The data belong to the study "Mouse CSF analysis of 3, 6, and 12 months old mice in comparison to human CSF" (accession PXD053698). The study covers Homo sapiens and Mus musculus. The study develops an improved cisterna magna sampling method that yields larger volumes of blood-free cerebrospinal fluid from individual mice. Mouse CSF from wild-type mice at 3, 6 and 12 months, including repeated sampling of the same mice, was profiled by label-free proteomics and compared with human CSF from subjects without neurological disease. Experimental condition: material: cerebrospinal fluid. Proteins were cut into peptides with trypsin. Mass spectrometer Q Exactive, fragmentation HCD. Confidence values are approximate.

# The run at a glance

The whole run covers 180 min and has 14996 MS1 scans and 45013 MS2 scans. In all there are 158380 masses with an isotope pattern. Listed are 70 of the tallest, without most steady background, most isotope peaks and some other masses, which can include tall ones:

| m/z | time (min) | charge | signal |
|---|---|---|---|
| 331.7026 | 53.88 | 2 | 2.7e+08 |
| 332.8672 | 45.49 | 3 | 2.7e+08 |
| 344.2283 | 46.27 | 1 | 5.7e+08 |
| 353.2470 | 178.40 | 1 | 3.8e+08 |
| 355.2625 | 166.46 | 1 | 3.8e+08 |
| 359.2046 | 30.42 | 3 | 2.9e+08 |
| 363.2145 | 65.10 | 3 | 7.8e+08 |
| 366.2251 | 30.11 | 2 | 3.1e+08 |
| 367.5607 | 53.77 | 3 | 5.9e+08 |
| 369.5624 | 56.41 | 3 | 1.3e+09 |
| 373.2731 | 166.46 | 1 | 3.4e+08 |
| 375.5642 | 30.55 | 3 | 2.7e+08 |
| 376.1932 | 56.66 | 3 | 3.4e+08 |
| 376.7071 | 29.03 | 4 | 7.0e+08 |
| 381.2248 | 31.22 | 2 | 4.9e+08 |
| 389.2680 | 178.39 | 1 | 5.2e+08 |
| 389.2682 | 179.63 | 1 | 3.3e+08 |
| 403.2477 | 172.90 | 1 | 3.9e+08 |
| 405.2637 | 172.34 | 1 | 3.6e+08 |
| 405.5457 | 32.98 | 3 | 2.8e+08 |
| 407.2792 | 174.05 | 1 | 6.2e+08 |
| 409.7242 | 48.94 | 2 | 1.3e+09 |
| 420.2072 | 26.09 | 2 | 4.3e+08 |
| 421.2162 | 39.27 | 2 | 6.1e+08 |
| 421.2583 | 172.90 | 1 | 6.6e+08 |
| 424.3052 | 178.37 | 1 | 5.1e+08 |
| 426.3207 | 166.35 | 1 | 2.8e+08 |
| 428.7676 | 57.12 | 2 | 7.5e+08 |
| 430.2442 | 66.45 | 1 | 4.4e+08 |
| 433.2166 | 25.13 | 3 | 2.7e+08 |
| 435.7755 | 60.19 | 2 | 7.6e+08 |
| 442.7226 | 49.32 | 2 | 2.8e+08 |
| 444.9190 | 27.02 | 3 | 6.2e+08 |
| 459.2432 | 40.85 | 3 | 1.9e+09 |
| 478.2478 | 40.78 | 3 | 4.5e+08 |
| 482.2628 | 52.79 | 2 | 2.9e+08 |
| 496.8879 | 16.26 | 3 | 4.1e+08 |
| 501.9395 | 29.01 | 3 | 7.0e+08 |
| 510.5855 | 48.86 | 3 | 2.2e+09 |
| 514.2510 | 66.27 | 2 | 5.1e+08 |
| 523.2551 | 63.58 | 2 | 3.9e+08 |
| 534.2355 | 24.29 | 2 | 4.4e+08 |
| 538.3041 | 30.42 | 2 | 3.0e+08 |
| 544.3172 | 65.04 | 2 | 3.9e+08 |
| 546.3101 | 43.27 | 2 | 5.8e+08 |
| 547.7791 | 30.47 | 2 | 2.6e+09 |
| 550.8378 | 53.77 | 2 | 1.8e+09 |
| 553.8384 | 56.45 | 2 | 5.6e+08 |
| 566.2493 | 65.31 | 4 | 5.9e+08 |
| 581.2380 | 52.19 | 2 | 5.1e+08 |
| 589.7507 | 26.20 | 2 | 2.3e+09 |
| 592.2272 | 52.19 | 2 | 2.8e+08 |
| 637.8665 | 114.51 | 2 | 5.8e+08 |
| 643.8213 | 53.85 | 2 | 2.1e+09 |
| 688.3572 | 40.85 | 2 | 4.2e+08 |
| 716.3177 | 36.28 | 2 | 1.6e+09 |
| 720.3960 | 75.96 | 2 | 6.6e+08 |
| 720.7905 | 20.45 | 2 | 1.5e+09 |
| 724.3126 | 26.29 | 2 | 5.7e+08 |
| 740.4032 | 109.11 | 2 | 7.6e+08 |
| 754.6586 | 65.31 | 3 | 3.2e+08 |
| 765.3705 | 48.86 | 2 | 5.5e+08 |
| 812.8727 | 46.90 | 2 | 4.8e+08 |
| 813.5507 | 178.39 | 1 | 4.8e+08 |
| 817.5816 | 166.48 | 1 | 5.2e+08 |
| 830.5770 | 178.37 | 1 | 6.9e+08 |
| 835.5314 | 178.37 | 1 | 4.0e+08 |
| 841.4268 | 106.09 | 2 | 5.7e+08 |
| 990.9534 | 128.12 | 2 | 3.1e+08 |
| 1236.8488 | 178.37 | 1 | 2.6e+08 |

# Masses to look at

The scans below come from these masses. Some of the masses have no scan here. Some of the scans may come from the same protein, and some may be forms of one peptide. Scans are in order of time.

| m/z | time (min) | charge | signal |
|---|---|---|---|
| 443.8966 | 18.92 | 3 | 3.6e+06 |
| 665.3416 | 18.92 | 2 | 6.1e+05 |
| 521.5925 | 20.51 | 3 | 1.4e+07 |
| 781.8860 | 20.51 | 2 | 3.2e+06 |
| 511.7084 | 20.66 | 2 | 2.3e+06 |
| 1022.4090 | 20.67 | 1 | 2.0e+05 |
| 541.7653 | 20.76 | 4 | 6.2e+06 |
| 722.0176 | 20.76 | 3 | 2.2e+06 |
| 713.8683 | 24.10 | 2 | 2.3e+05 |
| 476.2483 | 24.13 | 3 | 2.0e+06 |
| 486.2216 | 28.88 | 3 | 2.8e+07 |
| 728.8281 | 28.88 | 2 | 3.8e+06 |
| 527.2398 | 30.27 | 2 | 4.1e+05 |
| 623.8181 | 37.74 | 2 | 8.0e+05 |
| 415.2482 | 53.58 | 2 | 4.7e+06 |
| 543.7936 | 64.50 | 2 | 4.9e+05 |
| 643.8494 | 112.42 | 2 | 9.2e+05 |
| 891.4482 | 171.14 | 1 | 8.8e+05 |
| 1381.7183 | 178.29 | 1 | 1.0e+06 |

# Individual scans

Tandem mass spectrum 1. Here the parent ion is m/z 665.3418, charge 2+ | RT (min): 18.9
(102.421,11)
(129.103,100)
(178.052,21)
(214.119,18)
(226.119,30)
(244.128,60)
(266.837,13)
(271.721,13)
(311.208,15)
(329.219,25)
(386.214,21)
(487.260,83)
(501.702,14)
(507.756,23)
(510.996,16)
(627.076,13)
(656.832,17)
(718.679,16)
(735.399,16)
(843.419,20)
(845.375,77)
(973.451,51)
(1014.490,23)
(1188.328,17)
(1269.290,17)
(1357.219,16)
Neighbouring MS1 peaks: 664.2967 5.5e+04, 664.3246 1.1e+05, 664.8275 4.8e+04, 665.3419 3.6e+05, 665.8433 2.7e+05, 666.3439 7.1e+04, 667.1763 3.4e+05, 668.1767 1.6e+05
Best match: VGSLKNEDTPNR 0.90
Protein: Secretogranin-2 (Scg2, Q03517)
Peak labels: {"y3 +PNR": 386.214, "y4 +T": 487.260, "y7 +NED": 845.375, "b3 +VGS": 244.128, "b8": 843.419, "b3-18": 226.119, "a2": 129.103, "p-17(2+)": 656.832, "int. SLK-18": 311.208, "int. SLK": 329.219}

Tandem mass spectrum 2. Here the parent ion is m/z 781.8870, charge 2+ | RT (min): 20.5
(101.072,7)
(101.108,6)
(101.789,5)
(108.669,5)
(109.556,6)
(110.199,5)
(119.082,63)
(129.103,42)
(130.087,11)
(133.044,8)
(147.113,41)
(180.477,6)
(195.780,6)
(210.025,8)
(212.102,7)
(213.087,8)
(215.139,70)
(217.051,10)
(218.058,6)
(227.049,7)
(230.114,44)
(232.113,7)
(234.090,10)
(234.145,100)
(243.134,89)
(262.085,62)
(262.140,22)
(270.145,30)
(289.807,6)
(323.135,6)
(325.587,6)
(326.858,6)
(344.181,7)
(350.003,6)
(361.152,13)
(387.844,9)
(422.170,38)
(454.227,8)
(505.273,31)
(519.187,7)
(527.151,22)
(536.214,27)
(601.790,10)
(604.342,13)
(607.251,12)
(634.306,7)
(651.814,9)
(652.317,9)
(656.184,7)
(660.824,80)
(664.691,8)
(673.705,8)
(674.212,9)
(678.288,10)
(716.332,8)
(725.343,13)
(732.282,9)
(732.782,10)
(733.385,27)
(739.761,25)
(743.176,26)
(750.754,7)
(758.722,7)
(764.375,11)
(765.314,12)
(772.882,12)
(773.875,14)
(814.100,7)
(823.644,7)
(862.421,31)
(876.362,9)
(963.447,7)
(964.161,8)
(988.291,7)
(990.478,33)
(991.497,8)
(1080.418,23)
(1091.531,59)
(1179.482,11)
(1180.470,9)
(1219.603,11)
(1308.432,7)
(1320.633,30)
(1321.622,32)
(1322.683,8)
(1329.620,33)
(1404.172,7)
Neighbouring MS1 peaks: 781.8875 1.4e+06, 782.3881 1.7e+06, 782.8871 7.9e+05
Best match: IETQTQEEVRDSK 0.99
Protein: Secretogranin-2 (Scg2, Q03517)
Peak labels: {"y1 +K": 147.113, "y2 +S": 234.145, "y4 +RD": 505.273, "y5 +V": 604.342, "y6 +E": 733.385, "y7 +E": 862.421, "y8 +Q": 990.478, "y9 +T": 1091.531, "y10 +Q": 1219.603, "y11 +T": 1320.633, "y11(2+)": 660.824, "y12(2+) +E": 725.343, "b2 +IE": 243.134, "b3 +T": 344.181, "b11": 1329.620, "y1-18": 129.103, "y1-17": 130.087, "y10-17(2+)": 601.790, "y11-18(2+)": 651.814, "y11-17(2+)": 652.317, "y12-18(2+)": 716.332, "b4-18": 454.227, "a2": 215.139, "p-18(2+)": 772.882, "int. TQ-18": 212.102, "int. TQ": 230.114, "imm Q": 101.072, "imm K": 101.108}

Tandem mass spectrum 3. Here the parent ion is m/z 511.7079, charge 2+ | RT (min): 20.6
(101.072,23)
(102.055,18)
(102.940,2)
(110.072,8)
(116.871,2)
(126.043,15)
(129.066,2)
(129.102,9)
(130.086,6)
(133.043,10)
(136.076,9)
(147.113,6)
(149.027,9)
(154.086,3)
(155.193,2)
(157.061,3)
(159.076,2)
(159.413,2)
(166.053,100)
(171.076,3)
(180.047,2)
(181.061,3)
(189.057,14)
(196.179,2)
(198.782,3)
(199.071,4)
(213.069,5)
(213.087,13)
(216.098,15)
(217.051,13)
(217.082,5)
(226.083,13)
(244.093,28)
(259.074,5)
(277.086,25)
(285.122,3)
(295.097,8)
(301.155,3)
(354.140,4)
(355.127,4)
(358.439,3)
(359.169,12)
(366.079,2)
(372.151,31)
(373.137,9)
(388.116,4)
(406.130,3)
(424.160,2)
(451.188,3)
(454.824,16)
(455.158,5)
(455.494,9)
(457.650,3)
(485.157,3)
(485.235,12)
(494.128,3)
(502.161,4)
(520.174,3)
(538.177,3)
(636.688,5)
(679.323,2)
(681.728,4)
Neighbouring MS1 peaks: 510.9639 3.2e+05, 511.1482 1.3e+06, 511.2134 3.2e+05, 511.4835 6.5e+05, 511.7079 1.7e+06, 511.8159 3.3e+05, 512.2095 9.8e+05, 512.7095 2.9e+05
Best match: NEQINEEM(ox) 0.99
Protein: Secretogranin-2 (Scg2, Q03517)
Peak labels: {"y1 +M(ox)": 166.053, "y2 +E": 295.097, "y4 +NE": 538.177, "b2 +NE": 244.093, "b3 +Q": 372.151, "b4 +I": 485.235, "y2-18": 277.086, "y3-18": 406.130, "y4-18": 520.174, "b2-18": 226.083, "b3-18": 354.140, "b3-17": 355.127, "a2": 216.098, "int. NEE": 373.137, "imm Q": 101.072, "imm E": 102.055}

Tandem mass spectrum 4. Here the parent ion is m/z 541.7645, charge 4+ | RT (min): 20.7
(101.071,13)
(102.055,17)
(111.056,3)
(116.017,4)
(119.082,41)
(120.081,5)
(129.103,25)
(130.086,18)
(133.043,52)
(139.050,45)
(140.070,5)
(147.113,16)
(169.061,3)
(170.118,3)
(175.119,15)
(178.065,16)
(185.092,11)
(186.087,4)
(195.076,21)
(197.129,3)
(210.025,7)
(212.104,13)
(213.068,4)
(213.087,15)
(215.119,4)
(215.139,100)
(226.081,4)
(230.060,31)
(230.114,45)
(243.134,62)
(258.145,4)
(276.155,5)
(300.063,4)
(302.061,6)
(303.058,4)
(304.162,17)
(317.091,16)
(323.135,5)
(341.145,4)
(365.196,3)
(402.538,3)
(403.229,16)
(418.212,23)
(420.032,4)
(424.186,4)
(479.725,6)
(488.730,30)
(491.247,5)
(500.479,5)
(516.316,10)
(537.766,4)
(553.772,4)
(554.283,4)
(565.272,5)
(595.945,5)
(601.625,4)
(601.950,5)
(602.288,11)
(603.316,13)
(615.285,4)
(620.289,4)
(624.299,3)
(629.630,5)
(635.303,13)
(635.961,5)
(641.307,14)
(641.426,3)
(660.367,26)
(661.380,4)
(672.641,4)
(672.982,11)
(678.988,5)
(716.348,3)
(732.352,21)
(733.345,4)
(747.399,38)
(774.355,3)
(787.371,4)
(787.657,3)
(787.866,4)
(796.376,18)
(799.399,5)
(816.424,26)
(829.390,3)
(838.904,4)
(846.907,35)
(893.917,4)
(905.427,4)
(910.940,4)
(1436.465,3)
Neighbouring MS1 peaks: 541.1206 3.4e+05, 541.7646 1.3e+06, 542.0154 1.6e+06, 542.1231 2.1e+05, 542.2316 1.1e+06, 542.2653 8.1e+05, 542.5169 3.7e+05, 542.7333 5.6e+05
Best match: IETQTQEEVRDSKENTEK 0.99
Protein: Secretogranin-2 (Scg2, Q03517)
Peak labels: {"y1 +K": 147.113, "y2 +E": 276.155, "y4 +NT": 491.247, "y5 +E": 620.289, "y7(2+) +SK": 418.212, "y9(2+) +RD": 553.772, "y10(2+) +V": 603.316, "y10(3+)": 402.538, "y12(2+) +EE": 732.352, "y13(2+) +Q": 796.376, "y14(2+) +T": 846.907, "y15(2+) +Q": 910.940, "y16(3+) +T": 641.307, "b2 +IE": 243.134, "y1-18": 129.103, "y1-17": 130.086, "y2-18": 258.145, "y13-18(2+)": 787.371, "y13-17(2+)": 787.866, "a2": 215.139, "imm Q": 101.071, "imm E": 102.055}

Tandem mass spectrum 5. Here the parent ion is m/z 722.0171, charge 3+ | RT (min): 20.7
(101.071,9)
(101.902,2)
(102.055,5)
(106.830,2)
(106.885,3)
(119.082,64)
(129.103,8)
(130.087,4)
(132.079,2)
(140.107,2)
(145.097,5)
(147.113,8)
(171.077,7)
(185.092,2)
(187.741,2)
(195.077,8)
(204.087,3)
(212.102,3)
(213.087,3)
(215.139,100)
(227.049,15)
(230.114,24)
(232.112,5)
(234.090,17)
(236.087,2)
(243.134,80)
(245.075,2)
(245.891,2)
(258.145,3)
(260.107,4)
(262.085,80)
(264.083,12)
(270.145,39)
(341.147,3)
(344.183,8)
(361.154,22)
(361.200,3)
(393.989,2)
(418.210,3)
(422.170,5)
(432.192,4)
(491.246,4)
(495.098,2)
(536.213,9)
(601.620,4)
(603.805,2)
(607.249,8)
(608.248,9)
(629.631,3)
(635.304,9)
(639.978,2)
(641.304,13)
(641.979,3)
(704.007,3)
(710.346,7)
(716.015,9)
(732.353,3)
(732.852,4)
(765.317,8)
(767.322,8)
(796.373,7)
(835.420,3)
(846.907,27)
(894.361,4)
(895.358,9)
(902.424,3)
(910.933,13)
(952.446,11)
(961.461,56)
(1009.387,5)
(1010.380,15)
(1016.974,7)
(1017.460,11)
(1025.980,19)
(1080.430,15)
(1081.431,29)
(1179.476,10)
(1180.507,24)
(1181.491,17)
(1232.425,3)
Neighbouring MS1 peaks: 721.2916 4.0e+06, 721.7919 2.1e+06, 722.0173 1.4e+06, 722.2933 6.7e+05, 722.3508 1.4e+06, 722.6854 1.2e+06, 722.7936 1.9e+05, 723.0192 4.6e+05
Same neutral mass as scan 4, at another charge and at about the same time. The peaks in common include scan 4's y1, y4, y7(2+), y12(2+), y13(2+), y14(2+), y15(2+) and y16(3+).
Best match: IETQTQEEVRDSKENTEK 0.99
Protein: Secretogranin-2 (Scg2, Q03517)
Peak labels: {"y1 +K": 147.113, "y4 +NTE": 491.246, "y7 +SKE": 835.420, "y7(2+)": 418.210, "y12(2+)": 732.353, "y13(2+) +Q": 796.373, "y14(2+) +T": 846.907, "y15(2+) +Q": 910.933, "y16(2+) +T": 961.461, "y16(3+)": 641.304, "y17(2+) +E": 1025.980, "b2 +IE": 243.134, "b3 +T": 344.183, "y1-18": 129.103, "y1-17": 130.087, "y2-18": 258.145, "y15-17(2+)": 902.424, "y16-18(2+)": 952.446, "y17-18(2+)": 1016.974, "y17-17(2+)": 1017.460, "a2": 215.139, "p-18(3+)": 716.015, "imm Q": 101.071, "imm E": 102.055, "y12(2+) M+1": 732.852}
Probably mixed in: TC(cam)VADESAANC(cam)DK [z=2] - b2 262.085, b3 361.154, y3 422.170, b4 432.192, y4 536.213, y5 607.249, y7 765.317, y8 894.361, y9 1009.387, y10 1080.430

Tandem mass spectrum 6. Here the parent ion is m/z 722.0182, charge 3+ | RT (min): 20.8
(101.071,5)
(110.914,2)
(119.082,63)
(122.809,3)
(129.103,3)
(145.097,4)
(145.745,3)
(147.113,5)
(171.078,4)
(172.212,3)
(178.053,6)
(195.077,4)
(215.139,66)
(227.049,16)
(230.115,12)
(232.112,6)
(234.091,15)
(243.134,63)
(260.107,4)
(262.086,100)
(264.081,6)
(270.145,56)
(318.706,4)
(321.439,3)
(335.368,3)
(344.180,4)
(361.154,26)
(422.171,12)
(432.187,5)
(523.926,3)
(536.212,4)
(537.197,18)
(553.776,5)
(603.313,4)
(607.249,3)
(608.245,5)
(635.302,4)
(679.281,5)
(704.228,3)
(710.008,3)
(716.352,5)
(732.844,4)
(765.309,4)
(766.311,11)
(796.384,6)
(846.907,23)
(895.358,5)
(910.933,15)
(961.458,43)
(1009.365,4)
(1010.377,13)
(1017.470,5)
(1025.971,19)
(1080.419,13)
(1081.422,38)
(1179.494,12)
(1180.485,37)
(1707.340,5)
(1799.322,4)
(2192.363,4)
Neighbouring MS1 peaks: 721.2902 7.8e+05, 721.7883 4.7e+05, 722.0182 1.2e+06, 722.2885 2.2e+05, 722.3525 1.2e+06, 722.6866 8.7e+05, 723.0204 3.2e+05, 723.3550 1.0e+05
Same precursor as scan 5 and at about the same time. Shared peaks include scan 5's b2, b3, y1, y13(2+), y14(2+), y15(2+), y16(2+) and y17(2+).
Best match: IETQTQEEVRDSKENTEK 0.90
Protein: Secretogranin-2 (Scg2, Q03517)
Peak labels: {"y1 +K": 147.113, "y9(2+)": 553.776, "y10(2+) +V": 603.313, "y13(2+) +QEE": 796.384, "y14(2+) +T": 846.907, "y15(2+) +Q": 910.933, "y16(2+) +T": 961.458, "y17(2+) +E": 1025.971, "b2 +IE": 243.134, "b3 +T": 344.180, "y1-18": 129.103, "y17-17(2+)": 1017.470, "a2": 215.139, "imm Q": 101.071}
Probably mixed in: TC(cam)VADESAANC(cam)DK [z=2] - b2 262.086, b3 361.154, y3 422.171, y4 536.212, y5 607.249, y11 1179.494

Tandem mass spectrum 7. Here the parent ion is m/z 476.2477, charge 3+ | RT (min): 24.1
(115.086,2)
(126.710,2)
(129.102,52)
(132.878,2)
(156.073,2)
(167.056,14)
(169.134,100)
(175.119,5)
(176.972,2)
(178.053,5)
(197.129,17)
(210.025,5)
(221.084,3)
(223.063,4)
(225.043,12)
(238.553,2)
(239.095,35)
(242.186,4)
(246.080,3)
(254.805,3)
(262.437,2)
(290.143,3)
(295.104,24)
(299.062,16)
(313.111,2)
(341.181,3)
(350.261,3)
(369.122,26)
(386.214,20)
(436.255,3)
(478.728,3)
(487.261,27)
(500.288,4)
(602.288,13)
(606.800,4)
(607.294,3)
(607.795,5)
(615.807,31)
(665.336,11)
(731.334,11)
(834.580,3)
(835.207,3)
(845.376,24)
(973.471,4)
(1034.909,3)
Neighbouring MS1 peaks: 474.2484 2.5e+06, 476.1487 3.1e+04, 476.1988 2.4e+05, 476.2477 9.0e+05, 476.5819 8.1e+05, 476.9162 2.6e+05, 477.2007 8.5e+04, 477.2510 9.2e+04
Relative to scan 1, the neutral mass is about 97.05 Da heavier. Recurring here: scan 1's y3, y4 and y7. Shifted by that mass: that scan's b3 to 341.181 (b4 here).
Best match: PVGSLKNEDTPNR 0.99
Protein: Secretogranin-2 (Scg2, Q03517)
Peak labels: {"y1 +R": 175.119, "y3 +PN": 386.214, "y4 +T": 487.261, "y5 +D": 602.288, "y6 +E": 731.334, "y7 +N": 845.376, "y8 +K": 973.471, "y11(2+) +GSL": 615.807, "y12(2+) +V": 665.336, "b2 +PV": 197.129, "b4 +GS": 341.181, "y8-17(2+)": 478.728, "y11-18(2+)": 606.800, "y11-17(2+)": 607.294, "b5-18": 436.255, "a2": 169.134, "int. LK": 242.186}

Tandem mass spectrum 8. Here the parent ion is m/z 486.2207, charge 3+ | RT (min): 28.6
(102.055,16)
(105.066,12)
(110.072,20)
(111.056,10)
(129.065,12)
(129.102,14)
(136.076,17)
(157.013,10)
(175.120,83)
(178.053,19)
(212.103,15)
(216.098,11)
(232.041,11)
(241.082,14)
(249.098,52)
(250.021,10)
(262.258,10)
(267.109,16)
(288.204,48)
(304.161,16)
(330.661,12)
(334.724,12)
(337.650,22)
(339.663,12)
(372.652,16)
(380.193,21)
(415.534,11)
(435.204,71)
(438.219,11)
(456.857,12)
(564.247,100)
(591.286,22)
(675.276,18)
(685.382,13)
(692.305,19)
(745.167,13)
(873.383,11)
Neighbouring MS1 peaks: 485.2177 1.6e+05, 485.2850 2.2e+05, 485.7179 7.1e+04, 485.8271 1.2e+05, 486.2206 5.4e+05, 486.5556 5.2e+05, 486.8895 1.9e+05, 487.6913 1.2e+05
Best match: EHLGPGSSQEMER 0.99
Protein: Secretogranin-2 (Scg2, Q03517)
Peak labels: {"y1 +R": 175.120, "y2 +E": 304.161, "y3 +M": 435.204, "y4 +E": 564.247, "y5 +Q": 692.305, "b2 +EH": 267.109, "b3 +L": 380.193, "b6 +GPG": 591.286, "b7(2+) +S": 339.663, "y5-17": 675.276, "y5-18(2+)": 337.650, "b2-18": 249.098, "b7-18(2+)": 330.661, "a1": 102.055, "int. GPG": 212.103, "int. SQ": 216.098, "imm H": 110.072}

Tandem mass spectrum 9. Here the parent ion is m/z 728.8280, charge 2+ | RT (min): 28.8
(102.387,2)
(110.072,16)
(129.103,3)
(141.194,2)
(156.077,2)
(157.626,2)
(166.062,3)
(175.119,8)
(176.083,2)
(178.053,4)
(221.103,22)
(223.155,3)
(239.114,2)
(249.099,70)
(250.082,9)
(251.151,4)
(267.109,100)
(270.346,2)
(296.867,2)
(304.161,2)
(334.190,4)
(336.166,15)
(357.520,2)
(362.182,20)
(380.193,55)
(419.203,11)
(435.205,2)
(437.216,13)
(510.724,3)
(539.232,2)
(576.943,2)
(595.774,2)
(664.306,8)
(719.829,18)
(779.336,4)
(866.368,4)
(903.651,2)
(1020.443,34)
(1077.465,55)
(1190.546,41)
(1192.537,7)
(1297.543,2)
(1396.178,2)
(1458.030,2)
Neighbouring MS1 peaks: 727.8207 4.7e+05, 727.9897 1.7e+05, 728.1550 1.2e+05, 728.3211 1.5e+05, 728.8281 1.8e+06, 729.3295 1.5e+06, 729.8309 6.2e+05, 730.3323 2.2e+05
The same neutral mass as scan 8, in a different charge state and at about the same time. Recurring here: that scan's b2, b3, y1, y2 and y3.
Best match: EHLGPGSSQEMER 0.99
Protein: Secretogranin-2 (Scg2, Q03517)
Peak labels: {"y1 +R": 175.119, "y2 +E": 304.161, "y3 +M": 435.205, "y6 +SQE": 779.336, "y7 +S": 866.368, "y9 +PG": 1020.443, "y9(2+)": 510.724, "y10 +G": 1077.465, "y10(2+)": 539.232, "y11 +L": 1190.546, "y11(2+)": 595.774, "y12(2+) +H": 664.306, "b2 +EH": 267.109, "b3 +L": 380.193, "b4 +G": 437.216, "b2-18": 249.099, "b3-18": 362.182, "b4-18": 419.203, "a2": 239.114, "p-18(2+)": 719.829, "int. HL-28": 223.155, "int. HL": 251.151, "imm H": 110.072}

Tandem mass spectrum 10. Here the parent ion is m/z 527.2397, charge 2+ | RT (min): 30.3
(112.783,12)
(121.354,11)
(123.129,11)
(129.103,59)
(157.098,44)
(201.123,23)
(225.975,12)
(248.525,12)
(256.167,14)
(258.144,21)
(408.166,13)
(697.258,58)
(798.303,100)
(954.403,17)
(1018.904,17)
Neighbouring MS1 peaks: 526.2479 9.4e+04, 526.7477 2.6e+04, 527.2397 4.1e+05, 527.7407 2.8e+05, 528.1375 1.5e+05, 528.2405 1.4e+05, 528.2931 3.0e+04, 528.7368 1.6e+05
Best match: VGVTGSMC(cam)DK 0.90
Protein: Multiple epidermal growth factor-like domains protein 9 (Megf9, Q8BH27)
Peak labels: {"y6": 697.258, "y7 +T": 798.303, "y9 +GV": 954.403, "b2 +VG": 157.098, "b3 +V": 256.167, "a2": 129.103, "int. VT": 201.123, "int. GVT": 258.144}

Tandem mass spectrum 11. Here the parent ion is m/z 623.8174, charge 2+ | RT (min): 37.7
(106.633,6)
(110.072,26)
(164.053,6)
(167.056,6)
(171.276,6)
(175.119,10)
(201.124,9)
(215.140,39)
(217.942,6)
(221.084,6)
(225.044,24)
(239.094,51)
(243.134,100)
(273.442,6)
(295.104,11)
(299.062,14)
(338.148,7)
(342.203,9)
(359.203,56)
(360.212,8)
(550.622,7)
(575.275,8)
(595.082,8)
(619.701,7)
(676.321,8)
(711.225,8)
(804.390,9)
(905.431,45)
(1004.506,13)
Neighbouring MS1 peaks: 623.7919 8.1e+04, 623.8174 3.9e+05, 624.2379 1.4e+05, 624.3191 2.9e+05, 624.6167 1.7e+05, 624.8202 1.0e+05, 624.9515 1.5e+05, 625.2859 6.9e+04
Best match: LEVTQTTDPSR 0.99
Protein: a variant or close relative of Seizure 6-like protein 2 (Sez6l2, Q4V9Z5)
Peak labels: {"y1 +R": 175.119, "y3 +PS": 359.203, "y5 +TD": 575.275, "y6 +T": 676.321, "y7 +Q": 804.390, "y8 +T": 905.431, "y9 +V": 1004.506, "b2 +LE": 243.134, "b3 +V": 342.203, "a2": 215.140, "int. VT": 201.124}

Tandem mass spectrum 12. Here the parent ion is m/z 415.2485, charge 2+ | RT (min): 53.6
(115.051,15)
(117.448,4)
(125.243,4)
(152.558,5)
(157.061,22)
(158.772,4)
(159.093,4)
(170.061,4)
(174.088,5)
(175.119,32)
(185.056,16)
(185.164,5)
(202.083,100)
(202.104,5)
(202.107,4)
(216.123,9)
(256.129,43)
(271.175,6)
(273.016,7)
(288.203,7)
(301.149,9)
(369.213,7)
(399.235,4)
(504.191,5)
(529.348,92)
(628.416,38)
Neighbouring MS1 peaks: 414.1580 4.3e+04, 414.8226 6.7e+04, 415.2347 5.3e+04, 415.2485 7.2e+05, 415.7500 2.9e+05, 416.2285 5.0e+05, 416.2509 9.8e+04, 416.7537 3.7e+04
Best match: SNVLQLR 0.95
Protein: Neuronal pentraxin-1 (Nptx1, Q62443)
Peak labels: {"y1 +R": 175.119, "y2 +L": 288.203, "y4 +LQ": 529.348, "y5 +V": 628.416, "b2 +SN": 202.083, "b3 +V": 301.149, "y2-17": 271.175, "y3-17": 399.235, "b2-17": 185.056, "a2": 174.088}

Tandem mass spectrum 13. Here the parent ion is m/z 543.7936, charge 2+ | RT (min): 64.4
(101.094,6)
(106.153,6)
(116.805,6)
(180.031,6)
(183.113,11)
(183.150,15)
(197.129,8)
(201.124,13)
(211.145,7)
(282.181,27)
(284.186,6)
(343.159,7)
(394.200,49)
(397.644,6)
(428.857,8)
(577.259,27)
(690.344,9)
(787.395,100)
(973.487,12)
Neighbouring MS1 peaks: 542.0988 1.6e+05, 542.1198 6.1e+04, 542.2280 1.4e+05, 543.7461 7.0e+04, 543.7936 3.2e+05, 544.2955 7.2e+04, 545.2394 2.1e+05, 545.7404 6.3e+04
Best match: ISVPLGSEER 0.99
Protein: Semaphorin-4B (Sema4b, Q62179)
Peak labels: {"y5": 577.259, "y6 +L": 690.344, "y7 +P": 787.395, "y7(2+)": 394.200, "y9 +SV": 973.487, "b2 +IS": 201.124, "b2-18": 183.113, "b3-18": 282.181, "int. PL-28": 183.150, "int. VP": 197.129, "int. PL": 211.145}

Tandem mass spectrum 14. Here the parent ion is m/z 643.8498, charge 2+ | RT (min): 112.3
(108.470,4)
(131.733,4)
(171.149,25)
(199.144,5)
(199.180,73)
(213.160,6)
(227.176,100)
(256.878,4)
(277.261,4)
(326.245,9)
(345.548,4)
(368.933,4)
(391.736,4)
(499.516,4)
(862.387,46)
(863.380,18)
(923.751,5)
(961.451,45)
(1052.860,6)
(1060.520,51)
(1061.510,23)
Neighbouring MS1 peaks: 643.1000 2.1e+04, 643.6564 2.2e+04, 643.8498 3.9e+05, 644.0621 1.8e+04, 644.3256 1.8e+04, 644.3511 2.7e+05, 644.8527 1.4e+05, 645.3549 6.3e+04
Best match: ILVTSFNHMPK 0.60
Protein: Slit homolog 3 protein (Slit3, Q9WVB4), if the peptide is right
Peak labels: {"y8": 961.451, "y9 +V": 1060.520, "b2 +IL": 227.176, "b3 +V": 326.245, "a2": 199.180, "int. LV": 213.160}

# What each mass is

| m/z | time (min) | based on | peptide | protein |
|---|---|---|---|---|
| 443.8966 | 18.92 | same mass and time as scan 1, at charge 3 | VGSLKNEDTPNR | Scg2 |
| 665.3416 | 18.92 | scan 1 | VGSLKNEDTPNR | Scg2 |
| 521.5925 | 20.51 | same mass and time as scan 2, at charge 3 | IETQTQEEVRDSK | Scg2 |
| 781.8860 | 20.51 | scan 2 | IETQTQEEVRDSK | Scg2 |
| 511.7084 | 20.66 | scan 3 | NEQINEEM(ox) | Scg2 |
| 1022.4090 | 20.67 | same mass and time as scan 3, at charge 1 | NEQINEEM(ox) | Scg2 |
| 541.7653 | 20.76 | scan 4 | IETQTQEEVRDSKENTEK | Scg2 |
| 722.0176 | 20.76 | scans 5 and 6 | IETQTQEEVRDSKENTEK | Scg2 |
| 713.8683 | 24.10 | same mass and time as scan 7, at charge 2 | PVGSLKNEDTPNR | Scg2 |
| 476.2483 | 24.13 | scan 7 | PVGSLKNEDTPNR | Scg2 |
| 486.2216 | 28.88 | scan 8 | EHLGPGSSQEMER | Scg2 |
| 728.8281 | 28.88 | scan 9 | EHLGPGSSQEMER | Scg2 |
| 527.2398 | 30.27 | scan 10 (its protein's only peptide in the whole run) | VGVTGSMC(cam)DK | Megf9 (rests on one peptide) |
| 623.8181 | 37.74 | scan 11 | LEVTQTTDPSR | a variant or close relative of Sez6l2 |
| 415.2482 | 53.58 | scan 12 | SNVLQLR | Nptx1 |
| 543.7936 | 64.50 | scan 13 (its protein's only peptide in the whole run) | ISVPLGSEER | Sema4b (rests on one peptide) |
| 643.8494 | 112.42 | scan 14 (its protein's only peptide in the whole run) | ILVTSFNHMPK (uncertain) | Slit3, if the peptide is right (rests on one peptide) |
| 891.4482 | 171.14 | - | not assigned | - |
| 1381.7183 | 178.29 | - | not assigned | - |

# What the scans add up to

- Scans 1, 2, 3, 4, 5, 6, 7, 8 and 9: 6 peptides of Secretogranin-2 (Scg2, Q03517). These scans cover residues 259-284, 549-561 and 570-582 of its 617 residues.